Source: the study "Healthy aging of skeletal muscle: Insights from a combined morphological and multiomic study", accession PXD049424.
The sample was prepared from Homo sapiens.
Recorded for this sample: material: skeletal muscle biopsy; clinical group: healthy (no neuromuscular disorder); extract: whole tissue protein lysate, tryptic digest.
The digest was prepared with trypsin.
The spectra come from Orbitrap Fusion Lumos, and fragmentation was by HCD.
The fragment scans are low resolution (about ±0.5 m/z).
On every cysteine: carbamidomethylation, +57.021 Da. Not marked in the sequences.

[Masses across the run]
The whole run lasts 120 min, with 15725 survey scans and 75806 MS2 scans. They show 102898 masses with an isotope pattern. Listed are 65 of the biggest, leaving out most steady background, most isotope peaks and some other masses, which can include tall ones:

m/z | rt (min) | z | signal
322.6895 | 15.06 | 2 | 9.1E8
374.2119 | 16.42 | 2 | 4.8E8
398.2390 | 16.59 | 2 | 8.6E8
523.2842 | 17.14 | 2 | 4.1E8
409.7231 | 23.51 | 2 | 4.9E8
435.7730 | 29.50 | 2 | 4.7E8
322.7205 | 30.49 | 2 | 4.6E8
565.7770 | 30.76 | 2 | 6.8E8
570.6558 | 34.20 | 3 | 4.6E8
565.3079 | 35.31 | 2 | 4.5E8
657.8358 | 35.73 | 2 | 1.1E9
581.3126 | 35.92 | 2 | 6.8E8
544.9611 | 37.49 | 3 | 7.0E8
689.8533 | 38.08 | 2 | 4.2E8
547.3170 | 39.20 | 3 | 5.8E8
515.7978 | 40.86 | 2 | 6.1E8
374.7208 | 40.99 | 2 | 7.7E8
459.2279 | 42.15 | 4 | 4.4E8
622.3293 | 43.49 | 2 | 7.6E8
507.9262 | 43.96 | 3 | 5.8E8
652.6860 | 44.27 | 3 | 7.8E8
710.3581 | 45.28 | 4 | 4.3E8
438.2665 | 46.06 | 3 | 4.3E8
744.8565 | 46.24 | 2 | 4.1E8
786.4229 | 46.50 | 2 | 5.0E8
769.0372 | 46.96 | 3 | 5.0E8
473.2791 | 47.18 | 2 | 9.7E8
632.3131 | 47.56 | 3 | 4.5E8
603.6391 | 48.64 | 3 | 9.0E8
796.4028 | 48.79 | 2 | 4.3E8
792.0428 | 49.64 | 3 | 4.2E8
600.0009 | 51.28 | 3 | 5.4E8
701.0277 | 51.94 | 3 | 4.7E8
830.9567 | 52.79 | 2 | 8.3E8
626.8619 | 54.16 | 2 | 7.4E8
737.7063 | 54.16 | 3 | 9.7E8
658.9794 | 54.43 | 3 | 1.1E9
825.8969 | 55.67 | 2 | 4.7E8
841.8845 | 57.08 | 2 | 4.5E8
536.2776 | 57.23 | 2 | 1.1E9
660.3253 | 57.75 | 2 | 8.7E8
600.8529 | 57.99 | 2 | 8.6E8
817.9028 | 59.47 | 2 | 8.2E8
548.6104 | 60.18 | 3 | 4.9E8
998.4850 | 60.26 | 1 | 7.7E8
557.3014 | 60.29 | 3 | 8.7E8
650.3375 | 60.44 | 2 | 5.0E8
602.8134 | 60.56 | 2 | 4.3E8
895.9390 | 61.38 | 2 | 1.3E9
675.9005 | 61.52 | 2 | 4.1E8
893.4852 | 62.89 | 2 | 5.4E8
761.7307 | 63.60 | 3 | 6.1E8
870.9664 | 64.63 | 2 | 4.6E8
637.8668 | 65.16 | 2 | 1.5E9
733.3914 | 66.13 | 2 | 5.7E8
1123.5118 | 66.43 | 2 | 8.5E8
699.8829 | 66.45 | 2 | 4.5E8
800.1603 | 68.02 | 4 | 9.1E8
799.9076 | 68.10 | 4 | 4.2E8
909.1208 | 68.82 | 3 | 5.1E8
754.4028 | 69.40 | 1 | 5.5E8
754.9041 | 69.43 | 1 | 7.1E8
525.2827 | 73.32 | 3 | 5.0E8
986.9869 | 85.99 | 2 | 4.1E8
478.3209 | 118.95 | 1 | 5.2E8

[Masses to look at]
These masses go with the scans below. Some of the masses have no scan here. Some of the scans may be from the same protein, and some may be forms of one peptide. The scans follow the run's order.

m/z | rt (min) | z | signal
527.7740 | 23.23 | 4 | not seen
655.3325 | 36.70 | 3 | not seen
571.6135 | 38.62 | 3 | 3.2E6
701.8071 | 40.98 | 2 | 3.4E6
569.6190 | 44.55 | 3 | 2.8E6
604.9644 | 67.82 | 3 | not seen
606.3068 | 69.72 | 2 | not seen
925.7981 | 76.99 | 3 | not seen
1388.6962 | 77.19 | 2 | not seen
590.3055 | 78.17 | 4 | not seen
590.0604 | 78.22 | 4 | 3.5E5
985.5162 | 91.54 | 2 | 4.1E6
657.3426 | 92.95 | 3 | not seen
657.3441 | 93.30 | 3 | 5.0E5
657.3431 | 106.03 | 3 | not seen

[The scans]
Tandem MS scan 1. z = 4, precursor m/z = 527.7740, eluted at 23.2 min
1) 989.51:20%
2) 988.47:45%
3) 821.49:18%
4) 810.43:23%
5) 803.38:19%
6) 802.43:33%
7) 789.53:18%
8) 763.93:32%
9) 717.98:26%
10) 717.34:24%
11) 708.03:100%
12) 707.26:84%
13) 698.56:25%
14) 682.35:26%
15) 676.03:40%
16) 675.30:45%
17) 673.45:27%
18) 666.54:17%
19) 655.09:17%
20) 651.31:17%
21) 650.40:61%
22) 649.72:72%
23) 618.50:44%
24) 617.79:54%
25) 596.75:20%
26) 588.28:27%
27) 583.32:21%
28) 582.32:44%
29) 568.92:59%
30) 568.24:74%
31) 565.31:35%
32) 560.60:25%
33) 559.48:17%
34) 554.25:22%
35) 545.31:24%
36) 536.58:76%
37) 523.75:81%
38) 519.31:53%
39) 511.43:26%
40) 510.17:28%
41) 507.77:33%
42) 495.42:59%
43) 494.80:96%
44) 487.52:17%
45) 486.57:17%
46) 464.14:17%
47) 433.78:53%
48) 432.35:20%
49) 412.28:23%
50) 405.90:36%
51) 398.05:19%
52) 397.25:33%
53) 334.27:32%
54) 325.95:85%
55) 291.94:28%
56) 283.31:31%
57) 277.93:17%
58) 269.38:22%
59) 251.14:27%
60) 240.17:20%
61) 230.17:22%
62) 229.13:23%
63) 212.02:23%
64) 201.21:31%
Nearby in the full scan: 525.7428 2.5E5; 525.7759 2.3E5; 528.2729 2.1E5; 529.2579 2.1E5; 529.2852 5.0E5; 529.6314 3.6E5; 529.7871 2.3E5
Peptide: KKPLDIDYM(ox)GEEQLREK
ID confidence: secure, 99%
Ion assignments:
229.13: a(2)
240.17: b(2)-NH3
291.94: b(5)++
405.90: b(7)++
432.35: y(3)
433.78: y(10)+++
494.80: y(8)++
545.31: y(4)
568.24: y(9)++
582.32: b(5)
583.32: b(5) isotope
649.72: y(10)++
673.45: y(5)
707.26: y(11)++
763.93: y(12)++
802.43: y(6)
803.38: y(6) isotope
810.43: b(7)
821.49: y(13)++
988.47: y(8)
989.51: y(8) isotope

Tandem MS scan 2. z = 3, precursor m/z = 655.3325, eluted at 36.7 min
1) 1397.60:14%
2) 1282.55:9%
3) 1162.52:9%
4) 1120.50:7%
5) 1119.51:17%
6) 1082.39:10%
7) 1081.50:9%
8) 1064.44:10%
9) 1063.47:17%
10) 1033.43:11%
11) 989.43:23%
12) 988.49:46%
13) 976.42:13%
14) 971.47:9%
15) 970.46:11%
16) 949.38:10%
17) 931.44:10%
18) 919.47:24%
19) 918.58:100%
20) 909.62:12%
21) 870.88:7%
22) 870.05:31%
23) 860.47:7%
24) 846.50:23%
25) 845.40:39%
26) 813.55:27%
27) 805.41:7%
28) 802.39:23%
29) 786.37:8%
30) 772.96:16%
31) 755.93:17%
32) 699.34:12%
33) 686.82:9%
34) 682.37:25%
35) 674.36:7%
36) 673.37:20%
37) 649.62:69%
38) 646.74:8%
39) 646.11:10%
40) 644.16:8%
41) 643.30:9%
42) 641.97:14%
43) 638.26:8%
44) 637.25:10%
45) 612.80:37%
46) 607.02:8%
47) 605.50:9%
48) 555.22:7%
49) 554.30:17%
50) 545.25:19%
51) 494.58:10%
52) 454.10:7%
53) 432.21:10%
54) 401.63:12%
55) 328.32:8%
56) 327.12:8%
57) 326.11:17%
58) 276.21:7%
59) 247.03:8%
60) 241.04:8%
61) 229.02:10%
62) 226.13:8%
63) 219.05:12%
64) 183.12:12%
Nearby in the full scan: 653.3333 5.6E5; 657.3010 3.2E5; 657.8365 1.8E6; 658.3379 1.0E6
Against scan 1, this peptide measures about 144.09 Da lighter. The peaks in common include scan 1's y(3), y(4), y(5), y(6), y(8) and y(8)++.
Peptide: KPLDIDYMGEEQLREK
ID confidence: secure, 99%
Ion assignments:
226.13: b(2)
276.21: y(2)
432.21: y(3)
454.10: b(4)
494.58: y(8)++
545.25: y(4)
612.80: y(15)+++
637.25: b(11)-H2O++
641.97: y(10)++
646.11: b(11)++
649.62: precursor-H2O+++
673.37: y(5)
674.36: y(5) isotope
682.37: b(6)
699.34: y(11)++
755.93: y(12)++
802.39: y(6)
813.55: y(13)++
845.40: b(7)
846.50: b(7) isotope
870.05: y(14)++
909.62: b(15)++ or y(15)-H2O++
918.58: y(15)++
931.44: y(7)
970.46: y(8)-H2O
976.42: b(8)
988.49: y(8)
989.43: y(8) isotope
1033.43: b(9)
1119.51: y(9)
1120.50: y(9) isotope
1162.52: b(10)
1282.55: y(10)
1397.60: y(11)

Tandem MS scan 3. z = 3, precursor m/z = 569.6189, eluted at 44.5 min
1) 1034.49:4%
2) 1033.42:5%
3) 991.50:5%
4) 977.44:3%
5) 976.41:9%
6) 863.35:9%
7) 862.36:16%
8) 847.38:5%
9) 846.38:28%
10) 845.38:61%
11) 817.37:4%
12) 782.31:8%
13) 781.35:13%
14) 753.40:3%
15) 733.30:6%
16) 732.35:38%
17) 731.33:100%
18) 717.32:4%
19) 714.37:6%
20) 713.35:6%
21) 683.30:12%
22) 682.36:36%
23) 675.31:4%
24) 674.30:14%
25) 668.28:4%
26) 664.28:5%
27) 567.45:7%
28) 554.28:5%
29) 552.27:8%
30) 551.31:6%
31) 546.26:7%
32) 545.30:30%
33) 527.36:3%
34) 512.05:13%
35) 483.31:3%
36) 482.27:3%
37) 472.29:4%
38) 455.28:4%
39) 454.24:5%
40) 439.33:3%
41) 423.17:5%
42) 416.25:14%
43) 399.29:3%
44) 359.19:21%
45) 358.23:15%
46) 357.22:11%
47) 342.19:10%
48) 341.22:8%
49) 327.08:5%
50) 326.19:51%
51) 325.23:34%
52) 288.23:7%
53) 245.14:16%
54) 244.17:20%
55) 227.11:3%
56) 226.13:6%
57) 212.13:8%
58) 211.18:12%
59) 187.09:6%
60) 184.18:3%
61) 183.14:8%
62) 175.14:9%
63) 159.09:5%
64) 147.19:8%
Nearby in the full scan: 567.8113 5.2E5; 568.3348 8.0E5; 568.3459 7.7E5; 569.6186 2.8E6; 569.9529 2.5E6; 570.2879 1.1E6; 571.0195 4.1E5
Against scan 2, the neutral mass is about 257.14 Da lighter. Shared peaks include that scan's b(2), b(4), b(6), b(7), b(8) and b(9). Shifted by that mass: scan 2's y(3) to 175.14 (y(1) here), y(4) to 288.23 (y(2) here), y(5) to 416.25 (y(3) here), y(6) to 545.30 (y(4) here), y(7) to 674.30 (y(5) here).
Peptide: KPLDIDYMGEEQLR
ID confidence: secure, 99%
Ion assignments:
175.14: y(1)
226.13: b(2)
288.23: y(2)
342.19: b(6)++
399.29: y(3)-NH3
416.25: y(3)
454.24: b(4)
545.30: y(4)
546.26: y(4) isotope
567.45: b(5)
664.28: b(6)-H2O
674.30: y(5)
675.31: y(5) isotope
682.36: b(6)
683.30: b(6) isotope
713.35: y(6)-H2O
731.33: y(6)
732.35: y(6) isotope
781.35: y(13)-NH3++ or y(13)-H2O++
845.38: b(7)
846.38: b(7) isotope
862.36: y(7)
863.35: y(7) isotope
976.41: b(8)
977.44: b(8) isotope
1033.42: b(9)
1034.49: b(9) isotope

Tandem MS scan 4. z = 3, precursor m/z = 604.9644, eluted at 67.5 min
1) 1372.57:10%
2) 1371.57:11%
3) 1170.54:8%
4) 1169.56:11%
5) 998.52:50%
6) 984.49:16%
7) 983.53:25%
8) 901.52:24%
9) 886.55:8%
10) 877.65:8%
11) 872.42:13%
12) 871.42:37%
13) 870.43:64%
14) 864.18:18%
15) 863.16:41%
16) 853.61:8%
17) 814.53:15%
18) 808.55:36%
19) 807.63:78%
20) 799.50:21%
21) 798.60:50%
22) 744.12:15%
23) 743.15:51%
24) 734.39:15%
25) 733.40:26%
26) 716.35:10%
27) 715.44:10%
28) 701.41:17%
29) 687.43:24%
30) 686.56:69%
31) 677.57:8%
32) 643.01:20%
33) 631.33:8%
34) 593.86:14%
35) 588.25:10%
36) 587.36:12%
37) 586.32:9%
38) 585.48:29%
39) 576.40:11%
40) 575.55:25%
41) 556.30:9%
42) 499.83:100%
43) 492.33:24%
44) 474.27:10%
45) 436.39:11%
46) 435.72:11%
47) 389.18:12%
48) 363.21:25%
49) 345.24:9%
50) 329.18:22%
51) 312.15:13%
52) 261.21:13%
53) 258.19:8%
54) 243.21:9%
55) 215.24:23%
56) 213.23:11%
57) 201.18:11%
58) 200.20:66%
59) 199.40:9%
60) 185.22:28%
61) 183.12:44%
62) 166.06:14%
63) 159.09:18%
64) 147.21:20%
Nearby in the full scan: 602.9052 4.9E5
Peptide: AQELSDWIHQLESEK
ID confidence: secure, 99%
Ion assignments:
147.21: y(1)
159.09: imm(W)
183.12: b(2)-NH3
200.20: b(2)
258.19: y(2)-H2O
312.15: b(3)-NH3
329.18: b(3)
345.24: y(3)-H2O
363.21: y(3)
435.72: y(7)++
474.27: y(4)-H2O
492.33: y(4) or y(8)++
585.48: y(9)++
587.36: y(5)-H2O
643.01: y(10)++
677.57: y(11)-H2O++
686.56: y(11)++
715.44: y(6)-H2O
733.40: y(6)
734.39: y(6) isotope
743.15: y(12)++
798.60: y(13)-H2O++
807.63: y(13)++
870.43: y(7)
983.53: y(8)
984.49: y(8) isotope
1169.56: y(9)
1170.54: y(9) isotope
1371.57: y(11)
1372.57: y(11) isotope

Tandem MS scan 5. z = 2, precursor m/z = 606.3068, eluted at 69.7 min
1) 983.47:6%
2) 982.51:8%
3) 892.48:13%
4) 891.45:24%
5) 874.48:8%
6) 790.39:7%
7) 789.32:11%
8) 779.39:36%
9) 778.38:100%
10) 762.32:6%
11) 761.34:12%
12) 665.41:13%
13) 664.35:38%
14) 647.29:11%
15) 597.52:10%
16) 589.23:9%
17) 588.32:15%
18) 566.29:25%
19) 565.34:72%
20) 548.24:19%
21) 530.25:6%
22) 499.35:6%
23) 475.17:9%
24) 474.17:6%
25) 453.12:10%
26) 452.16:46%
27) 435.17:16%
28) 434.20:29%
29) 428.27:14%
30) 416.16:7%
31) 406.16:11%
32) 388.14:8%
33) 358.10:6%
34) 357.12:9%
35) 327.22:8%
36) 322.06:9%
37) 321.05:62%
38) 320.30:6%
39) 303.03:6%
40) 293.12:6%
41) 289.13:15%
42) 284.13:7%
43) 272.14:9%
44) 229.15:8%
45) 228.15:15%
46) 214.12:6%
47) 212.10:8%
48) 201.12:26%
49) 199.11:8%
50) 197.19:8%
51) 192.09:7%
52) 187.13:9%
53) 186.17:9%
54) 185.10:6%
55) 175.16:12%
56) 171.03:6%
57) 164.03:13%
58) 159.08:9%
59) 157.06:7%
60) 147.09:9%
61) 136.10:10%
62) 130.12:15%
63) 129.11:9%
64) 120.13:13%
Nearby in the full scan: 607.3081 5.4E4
Peptide: (fo)-YEINVLYNR
ID confidence: probable, 85%
Ion assignments:
136.10: imm(Y)
157.06: y(1)-H2O
164.03: a(1)
175.16: y(1)
192.09: b(1)
272.14: y(2)-NH3
289.13: y(2)
293.12: a(2)
303.03: b(2)-H2O
321.05: b(2)
406.16: a(3)
416.16: b(3)-H2O
434.20: b(3)
452.16: y(3)
453.12: y(3) isotope
530.25: b(4)-H2O
548.24: b(4)
565.34: y(4)
566.29: y(4) isotope
597.52: precursor-H2O++
647.29: b(5)
664.35: y(5)
665.41: y(5) isotope
761.34: y(6)-NH3
762.32: y(6)-NH3 isotope
778.38: y(6)
779.39: y(6) isotope
874.48: y(7)-NH3
891.45: y(7)
892.48: y(7) isotope

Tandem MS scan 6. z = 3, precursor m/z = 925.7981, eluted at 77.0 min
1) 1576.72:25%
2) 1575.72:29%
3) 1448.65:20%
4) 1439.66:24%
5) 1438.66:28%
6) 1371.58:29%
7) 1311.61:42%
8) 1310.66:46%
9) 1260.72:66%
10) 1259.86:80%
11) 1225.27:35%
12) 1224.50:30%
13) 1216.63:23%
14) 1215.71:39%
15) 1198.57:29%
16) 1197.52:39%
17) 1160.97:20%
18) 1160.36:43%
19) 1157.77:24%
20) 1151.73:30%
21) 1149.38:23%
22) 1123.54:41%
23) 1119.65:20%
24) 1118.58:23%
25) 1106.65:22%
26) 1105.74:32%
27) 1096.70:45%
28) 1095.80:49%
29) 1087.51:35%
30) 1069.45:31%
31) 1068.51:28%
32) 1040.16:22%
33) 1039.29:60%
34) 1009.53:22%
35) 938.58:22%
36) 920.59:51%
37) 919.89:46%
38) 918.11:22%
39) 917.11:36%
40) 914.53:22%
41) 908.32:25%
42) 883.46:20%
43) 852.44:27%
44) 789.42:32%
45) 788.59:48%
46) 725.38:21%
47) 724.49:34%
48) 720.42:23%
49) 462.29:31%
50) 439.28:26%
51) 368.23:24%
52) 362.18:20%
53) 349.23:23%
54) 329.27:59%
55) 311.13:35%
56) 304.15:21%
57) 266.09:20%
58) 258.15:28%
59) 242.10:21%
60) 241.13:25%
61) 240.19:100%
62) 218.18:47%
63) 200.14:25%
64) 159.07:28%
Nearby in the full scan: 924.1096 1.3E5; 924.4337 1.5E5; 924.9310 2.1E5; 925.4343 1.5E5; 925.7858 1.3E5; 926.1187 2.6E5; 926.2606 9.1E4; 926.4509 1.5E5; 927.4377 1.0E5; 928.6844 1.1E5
Peptide: EKAQELSDWIHQLESEKFDLMAK
ID confidence: secure, 99%
Ion assignments:
159.07: imm(W)
200.14: y(2)-H2O
218.18: y(2)
240.19: b(2)-H2O
258.15: b(2)
329.27: b(3)
349.23: y(3)
439.28: b(4)-H2O
462.29: y(4)
724.49: y(6) or b(12)-H2O++
788.59: y(13)++
852.44: y(7)
883.46: b(8)-H2O
919.89: precursor-H2O+++
1039.29: y(17)++
1068.51: y(9)
1087.51: b(9)
1095.80: y(18)++
1157.77: b(19)++
1160.36: y(19)++
1197.52: y(10)
1198.57: y(10) isotope
1224.50: y(20)++
1259.86: y(21)++
1310.66: y(11)
1311.61: y(11) isotope
1438.66: y(12)
1439.66: y(12) isotope
1448.65: b(12)-NH3
1575.72: y(13)
1576.72: y(13) isotope

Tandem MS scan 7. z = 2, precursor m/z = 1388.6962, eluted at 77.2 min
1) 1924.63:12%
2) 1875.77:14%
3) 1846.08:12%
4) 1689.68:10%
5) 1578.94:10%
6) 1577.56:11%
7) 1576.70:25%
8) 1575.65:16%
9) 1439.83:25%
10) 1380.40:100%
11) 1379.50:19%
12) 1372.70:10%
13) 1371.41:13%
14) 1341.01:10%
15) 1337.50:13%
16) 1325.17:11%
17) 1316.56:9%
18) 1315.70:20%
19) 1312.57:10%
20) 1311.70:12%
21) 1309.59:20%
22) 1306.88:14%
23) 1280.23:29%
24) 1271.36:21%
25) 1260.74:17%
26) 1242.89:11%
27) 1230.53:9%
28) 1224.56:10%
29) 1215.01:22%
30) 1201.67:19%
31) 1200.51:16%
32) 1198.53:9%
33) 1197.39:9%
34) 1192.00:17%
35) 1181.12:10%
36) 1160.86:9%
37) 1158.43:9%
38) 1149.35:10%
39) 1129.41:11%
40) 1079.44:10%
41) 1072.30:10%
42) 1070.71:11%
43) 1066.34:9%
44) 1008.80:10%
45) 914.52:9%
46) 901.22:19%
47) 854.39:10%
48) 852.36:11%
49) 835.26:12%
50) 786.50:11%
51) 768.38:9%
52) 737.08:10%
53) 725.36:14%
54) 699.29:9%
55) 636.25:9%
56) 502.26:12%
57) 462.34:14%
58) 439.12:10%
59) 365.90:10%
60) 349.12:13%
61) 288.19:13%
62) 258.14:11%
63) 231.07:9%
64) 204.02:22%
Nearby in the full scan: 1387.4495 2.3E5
Relative to scan 6, this peptide measures about 1.01 Da heavier. Recurring here: that scan's b(2), y(3), y(4), y(7), y(10) and y(20)++.
Peptide: EKAQELSDWIHQ(deam)LESEKFDLMAK
ID confidence: favoured, 75%
Also possible: EKAQELSDWIHQLESEKFDLMAK with an M+1 precursor - outside chance, 15%
Ion assignments for the first candidate:
258.14: b(2)
349.12: y(3)
439.12: b(4)-H2O
462.34: y(4)
699.29: b(6)
768.38: b(7)-H2O
786.50: b(7)
852.36: y(7)
901.22: b(8)
1197.39: y(10)
1200.51: b(10)
1224.56: y(20)++
1280.23: b(21)++
1309.59: a(11)
1337.50: b(11)
1379.50: precursor-H2O++
1439.83: y(12)
1576.70: y(13)
1577.56: y(13) isotope
1689.68: y(14)
1875.77: y(15)
1924.63: b(16)

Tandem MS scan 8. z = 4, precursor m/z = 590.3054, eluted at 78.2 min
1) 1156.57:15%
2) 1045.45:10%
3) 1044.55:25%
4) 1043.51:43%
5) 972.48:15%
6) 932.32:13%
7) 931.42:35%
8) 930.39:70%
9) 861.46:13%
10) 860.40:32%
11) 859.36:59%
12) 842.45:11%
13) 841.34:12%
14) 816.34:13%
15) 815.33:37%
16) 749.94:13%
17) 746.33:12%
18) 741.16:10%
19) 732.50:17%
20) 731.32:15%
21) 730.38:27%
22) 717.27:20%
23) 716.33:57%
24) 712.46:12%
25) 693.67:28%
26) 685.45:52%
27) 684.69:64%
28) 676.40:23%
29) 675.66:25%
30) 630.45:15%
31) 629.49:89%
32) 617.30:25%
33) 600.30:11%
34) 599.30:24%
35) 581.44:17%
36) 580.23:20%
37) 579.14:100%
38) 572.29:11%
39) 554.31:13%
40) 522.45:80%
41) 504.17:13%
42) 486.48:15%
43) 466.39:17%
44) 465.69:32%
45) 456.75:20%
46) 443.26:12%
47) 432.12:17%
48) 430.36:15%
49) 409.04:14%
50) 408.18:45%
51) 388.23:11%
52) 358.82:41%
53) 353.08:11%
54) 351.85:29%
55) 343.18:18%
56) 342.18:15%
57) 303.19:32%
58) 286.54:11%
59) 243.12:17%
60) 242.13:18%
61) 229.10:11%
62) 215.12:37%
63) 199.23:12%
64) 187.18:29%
Peptide: MEKDLLELQ(deam)TLIDVHFEQR
ID confidence: uncertain, 60%
Also possible: MEKDLLELQTLIDVHFEQR with an M+1 precursor - outside chance, 35%
Ion assignments for the first candidate:
303.19: y(2)
358.82: y(5)++
408.18: y(6)++
430.36: b(7)++
432.12: y(3)
465.69: y(7)++
504.17: b(4)
522.45: y(8)++
579.14: y(4) or y(9)++
599.30: b(5)-H2O
617.30: b(5)
629.49: y(10)++
716.33: y(5)
717.27: y(5) isotope
730.38: b(6)
731.32: b(6) isotope
815.33: y(6)
816.34: y(6) isotope
841.34: b(7)-H2O
859.36: b(7)
860.40: b(7) isotope
930.39: y(7)
931.42: y(7) isotope
972.48: b(8)
1043.51: y(8)
1044.55: y(8) isotope
1156.57: y(9)

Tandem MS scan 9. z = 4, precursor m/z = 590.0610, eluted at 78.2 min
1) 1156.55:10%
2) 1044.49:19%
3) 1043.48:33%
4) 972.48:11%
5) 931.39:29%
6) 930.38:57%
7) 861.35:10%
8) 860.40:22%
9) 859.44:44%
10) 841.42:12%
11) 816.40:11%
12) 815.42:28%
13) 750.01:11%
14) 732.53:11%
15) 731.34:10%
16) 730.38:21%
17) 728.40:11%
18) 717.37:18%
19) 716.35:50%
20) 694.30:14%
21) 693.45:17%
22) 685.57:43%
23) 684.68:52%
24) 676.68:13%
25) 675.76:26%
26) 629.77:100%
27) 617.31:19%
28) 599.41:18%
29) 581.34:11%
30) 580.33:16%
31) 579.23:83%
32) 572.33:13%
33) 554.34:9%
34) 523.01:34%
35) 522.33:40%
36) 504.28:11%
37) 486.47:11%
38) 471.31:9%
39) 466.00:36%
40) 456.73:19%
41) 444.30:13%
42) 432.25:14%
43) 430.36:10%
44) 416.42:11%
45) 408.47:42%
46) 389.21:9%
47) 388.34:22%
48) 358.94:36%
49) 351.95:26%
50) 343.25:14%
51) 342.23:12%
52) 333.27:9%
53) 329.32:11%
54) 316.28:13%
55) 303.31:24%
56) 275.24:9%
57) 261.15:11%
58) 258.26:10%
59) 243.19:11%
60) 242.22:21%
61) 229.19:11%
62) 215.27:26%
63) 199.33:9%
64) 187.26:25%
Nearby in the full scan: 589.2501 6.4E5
Peptide: MEKDLLELQTLIDVHFEQR
ID confidence: secure, 99%
Ion assignments:
261.15: b(2)
303.31: y(2)
358.94: y(5)++
408.47: y(6)++
430.36: b(7)++
432.25: y(3)
466.00: y(7)++
504.28: b(4)
522.33: y(8)++
579.23: y(4)
580.33: y(4) isotope
617.31: b(5)
629.77: y(10)++
693.45: y(11)++
716.35: y(5)
717.37: y(5) isotope
730.38: b(6)
731.34: b(6) isotope
750.01: y(12)++
815.42: y(6)
816.40: y(6) isotope
841.42: b(7)-H2O
859.44: b(7)
860.40: b(7) isotope
930.38: y(7)
931.39: y(7) isotope
972.48: b(8)
1043.48: y(8)
1044.49: y(8) isotope
1156.55: y(9)

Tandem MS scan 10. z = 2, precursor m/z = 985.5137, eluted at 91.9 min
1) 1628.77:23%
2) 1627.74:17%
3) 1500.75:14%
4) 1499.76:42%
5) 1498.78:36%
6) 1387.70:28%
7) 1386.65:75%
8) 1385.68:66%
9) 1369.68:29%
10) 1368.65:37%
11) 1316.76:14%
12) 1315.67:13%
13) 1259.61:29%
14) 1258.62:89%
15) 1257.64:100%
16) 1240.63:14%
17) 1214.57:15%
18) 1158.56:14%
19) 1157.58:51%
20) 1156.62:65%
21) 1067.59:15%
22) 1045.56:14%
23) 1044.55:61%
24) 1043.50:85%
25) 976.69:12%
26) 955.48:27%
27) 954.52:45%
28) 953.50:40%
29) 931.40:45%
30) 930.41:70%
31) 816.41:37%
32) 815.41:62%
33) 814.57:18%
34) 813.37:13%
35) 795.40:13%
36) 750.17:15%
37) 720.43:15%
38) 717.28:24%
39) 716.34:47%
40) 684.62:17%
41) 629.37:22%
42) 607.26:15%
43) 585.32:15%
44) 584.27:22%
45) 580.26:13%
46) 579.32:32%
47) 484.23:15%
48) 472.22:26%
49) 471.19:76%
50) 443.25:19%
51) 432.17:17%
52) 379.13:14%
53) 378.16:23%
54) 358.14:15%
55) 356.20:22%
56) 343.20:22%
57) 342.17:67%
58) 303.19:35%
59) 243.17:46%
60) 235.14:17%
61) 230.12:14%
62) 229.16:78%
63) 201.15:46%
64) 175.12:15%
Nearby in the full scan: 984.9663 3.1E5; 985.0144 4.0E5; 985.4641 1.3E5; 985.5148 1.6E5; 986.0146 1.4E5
Peptide: DLLELQTLIDVHFEQR with an M+1 precursor
ID confidence: uncertain, 55%
Also possible: DLLELQ(deam)TLIDVHFEQR - outside chance, 20%
Ion assignments for the first candidate:
175.12: y(1)
201.15: a(2)
229.16: b(2)
303.19: y(2)
342.17: b(3)
432.17: y(3)
443.25: a(4)
471.19: b(4)
472.22: b(4) isotope
579.32: y(4)
580.26: y(4) isotope
584.27: b(5)
629.37: y(10)++
716.34: y(5)
717.28: y(5) isotope
750.17: y(12)++
795.40: b(7)-H2O
813.37: b(7)
814.57: y(13)++
815.41: y(6)
816.41: y(6) isotope
930.41: y(7)
931.40: y(7) isotope
1043.50: y(8)
1044.55: y(8) isotope
1156.62: y(9)
1157.58: y(9) isotope
1240.63: y(10)-NH3
1257.64: y(10)
1258.62: y(10) isotope
1385.68: y(11)
1498.78: y(12)
1627.74: y(13)

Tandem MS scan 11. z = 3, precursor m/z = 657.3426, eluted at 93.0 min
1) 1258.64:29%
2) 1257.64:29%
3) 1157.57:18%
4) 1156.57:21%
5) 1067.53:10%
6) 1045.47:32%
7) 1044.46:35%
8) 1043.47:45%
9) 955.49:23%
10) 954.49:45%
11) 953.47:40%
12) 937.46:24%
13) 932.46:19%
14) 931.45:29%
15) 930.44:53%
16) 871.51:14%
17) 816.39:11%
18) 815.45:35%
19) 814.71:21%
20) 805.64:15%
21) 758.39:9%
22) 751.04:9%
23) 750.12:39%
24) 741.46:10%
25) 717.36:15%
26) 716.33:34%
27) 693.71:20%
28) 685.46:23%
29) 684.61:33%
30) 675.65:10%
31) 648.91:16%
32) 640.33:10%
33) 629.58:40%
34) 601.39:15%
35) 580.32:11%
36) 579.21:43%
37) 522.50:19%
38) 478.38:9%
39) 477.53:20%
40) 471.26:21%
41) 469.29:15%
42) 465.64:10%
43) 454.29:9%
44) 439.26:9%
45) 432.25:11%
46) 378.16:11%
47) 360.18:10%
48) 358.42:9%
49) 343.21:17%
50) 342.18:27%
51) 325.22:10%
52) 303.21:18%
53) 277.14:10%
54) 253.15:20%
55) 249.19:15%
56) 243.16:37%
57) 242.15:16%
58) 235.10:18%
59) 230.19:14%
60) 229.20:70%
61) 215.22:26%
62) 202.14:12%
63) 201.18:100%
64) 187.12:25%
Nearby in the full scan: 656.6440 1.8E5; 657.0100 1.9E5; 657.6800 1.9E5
Compared with scan 9, the neutral mass is about 387.21 Da lighter. The peaks in common include that scan's y(6), y(7), y(8), y(8)++, y(9), y(10)++, y(11)++ and y(12)++.
Peptide: DLLELQ(deam)TLIDVHFEQR
ID confidence: probable, 85%
Ion assignments:
201.18: a(2)
229.20: b(2)
303.21: y(2)
342.18: b(3)
432.25: y(3)
471.26: b(4)
522.50: y(8)++
579.21: y(4)
580.32: y(4) isotope
629.58: y(10)++
693.71: y(11)++
716.33: y(5)
717.36: y(5) isotope
750.12: y(12)++
815.45: y(6)
816.39: y(6) isotope
871.51: y(14)++
930.44: y(7)
931.45: y(7) isotope
1043.47: y(8)
1044.46: y(8) isotope
1156.57: y(9)
1157.57: y(9) isotope
1257.64: y(10)
1258.64: y(10) isotope

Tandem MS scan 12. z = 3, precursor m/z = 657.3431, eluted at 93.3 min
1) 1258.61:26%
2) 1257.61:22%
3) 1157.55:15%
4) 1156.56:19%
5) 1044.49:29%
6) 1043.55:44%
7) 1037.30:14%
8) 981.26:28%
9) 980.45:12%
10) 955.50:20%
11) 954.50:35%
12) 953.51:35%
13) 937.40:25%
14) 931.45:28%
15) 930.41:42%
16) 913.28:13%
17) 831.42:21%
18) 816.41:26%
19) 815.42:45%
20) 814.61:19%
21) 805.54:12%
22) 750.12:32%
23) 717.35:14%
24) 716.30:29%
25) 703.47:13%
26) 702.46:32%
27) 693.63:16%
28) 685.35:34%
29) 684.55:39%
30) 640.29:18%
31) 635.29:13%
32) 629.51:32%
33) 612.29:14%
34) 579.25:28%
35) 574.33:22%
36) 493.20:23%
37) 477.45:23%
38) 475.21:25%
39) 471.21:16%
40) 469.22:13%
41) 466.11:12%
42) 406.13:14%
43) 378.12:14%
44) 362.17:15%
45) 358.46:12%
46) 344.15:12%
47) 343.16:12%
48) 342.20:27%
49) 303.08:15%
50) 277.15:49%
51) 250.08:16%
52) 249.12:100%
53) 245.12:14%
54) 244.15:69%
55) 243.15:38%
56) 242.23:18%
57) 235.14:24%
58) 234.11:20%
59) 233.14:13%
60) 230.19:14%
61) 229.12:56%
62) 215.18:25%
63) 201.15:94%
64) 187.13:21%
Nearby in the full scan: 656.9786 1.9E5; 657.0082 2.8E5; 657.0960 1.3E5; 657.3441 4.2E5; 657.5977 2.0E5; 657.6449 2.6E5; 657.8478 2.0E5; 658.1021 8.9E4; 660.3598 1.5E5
The same precursor as scan 11 and at about the same time. The peaks in common include that scan's y(5), y(6), y(7), y(8), y(9), y(10), y(10)++ and y(12)++.
Peptide: DLLELQ(deam)TLIDVHFEQR
ID confidence: probable, 85%
Ion assignments:
201.15: a(2)
229.12: b(2)
303.08: y(2)
342.20: b(3)
471.21: b(4)
579.25: y(4)
629.51: y(10)++
716.30: y(5)
717.35: y(5) isotope
750.12: y(12)++
815.42: y(6)
816.41: y(6) isotope
930.41: y(7)
931.45: y(7) isotope
1043.55: y(8)
1044.49: y(8) isotope
1156.56: y(9)
1157.55: y(9) isotope
1257.61: y(10)

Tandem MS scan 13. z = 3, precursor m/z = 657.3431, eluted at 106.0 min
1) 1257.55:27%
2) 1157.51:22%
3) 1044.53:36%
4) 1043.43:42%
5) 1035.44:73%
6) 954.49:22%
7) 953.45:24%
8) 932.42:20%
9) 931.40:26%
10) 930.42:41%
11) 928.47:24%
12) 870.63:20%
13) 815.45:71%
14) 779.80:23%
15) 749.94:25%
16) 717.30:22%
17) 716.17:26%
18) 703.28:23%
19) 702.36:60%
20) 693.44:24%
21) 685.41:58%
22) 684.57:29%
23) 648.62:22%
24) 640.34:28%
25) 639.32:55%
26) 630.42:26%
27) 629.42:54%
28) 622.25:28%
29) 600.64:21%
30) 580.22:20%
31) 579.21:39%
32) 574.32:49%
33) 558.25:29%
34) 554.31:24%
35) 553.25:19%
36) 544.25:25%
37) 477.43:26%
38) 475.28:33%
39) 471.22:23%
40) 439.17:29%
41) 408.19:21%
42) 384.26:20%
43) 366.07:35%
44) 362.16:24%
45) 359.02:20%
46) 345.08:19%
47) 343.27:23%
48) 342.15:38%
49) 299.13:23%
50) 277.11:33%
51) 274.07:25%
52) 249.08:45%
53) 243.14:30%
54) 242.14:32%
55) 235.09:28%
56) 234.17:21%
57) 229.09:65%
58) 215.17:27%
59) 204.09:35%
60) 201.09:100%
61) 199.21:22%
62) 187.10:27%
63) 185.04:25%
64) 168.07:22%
Peptide: DLLELQTLIDVHFEQR with an M+1 precursor
ID confidence: uncertain, 60%
Also possible: DLLELQ(deam)TLIDVHFEQR - outside chance, 25%
Ion assignments for the first candidate:
201.09: a(2)
229.09: b(2)
342.15: b(3)
408.19: y(6)++
471.22: b(4)
579.21: y(4)
629.42: y(10)++
693.44: y(11)++
716.17: y(5)
749.94: y(12)++
815.45: y(6)
930.42: y(7)
931.40: y(7) isotope
1043.43: y(8)
1257.55: y(10)

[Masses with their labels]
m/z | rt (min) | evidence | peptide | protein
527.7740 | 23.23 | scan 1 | KKPLDIDYM(ox)GEEQLREK | a variant or close relative of TNNT1
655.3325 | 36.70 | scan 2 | KPLDIDYMGEEQLREK | a variant or close relative of TNNT1
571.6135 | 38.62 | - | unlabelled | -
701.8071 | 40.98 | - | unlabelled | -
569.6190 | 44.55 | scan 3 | KPLDIDYMGEEQLR | TNNT1
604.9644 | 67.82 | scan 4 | AQELSDWIHQLESEK | TNNT1
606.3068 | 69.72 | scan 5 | (fo)-YEINVLYNR | TNNT1
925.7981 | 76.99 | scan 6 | EKAQELSDWIHQLESEKFDLMAK | TNNT1
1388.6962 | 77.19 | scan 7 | EKAQELSDWIHQ(deam)LESEKFDLMAK (uncertain) | TNNT1
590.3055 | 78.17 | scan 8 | MEKDLLELQ(deam)TLIDVHFEQR (uncertain) | TNNT1
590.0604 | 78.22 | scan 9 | MEKDLLELQTLIDVHFEQR | TNNT1
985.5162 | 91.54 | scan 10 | DLLELQTLIDVHFEQR with an M+1 precursor (uncertain) | TNNT1, if the peptide is right
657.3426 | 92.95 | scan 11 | DLLELQ(deam)TLIDVHFEQR | TNNT1
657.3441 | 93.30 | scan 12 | DLLELQ(deam)TLIDVHFEQR | TNNT1
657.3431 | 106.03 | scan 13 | DLLELQTLIDVHFEQR with an M+1 precursor (uncertain) | TNNT1

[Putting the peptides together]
- Scans 1, 2, 3, 4, 5, 6, 7, 8, 9, 11, 12 and 13: 8 peptides of Troponin T, slow skeletal muscle (TNNT1, P13805) or of its close relatives. Scan 10 may belong here too.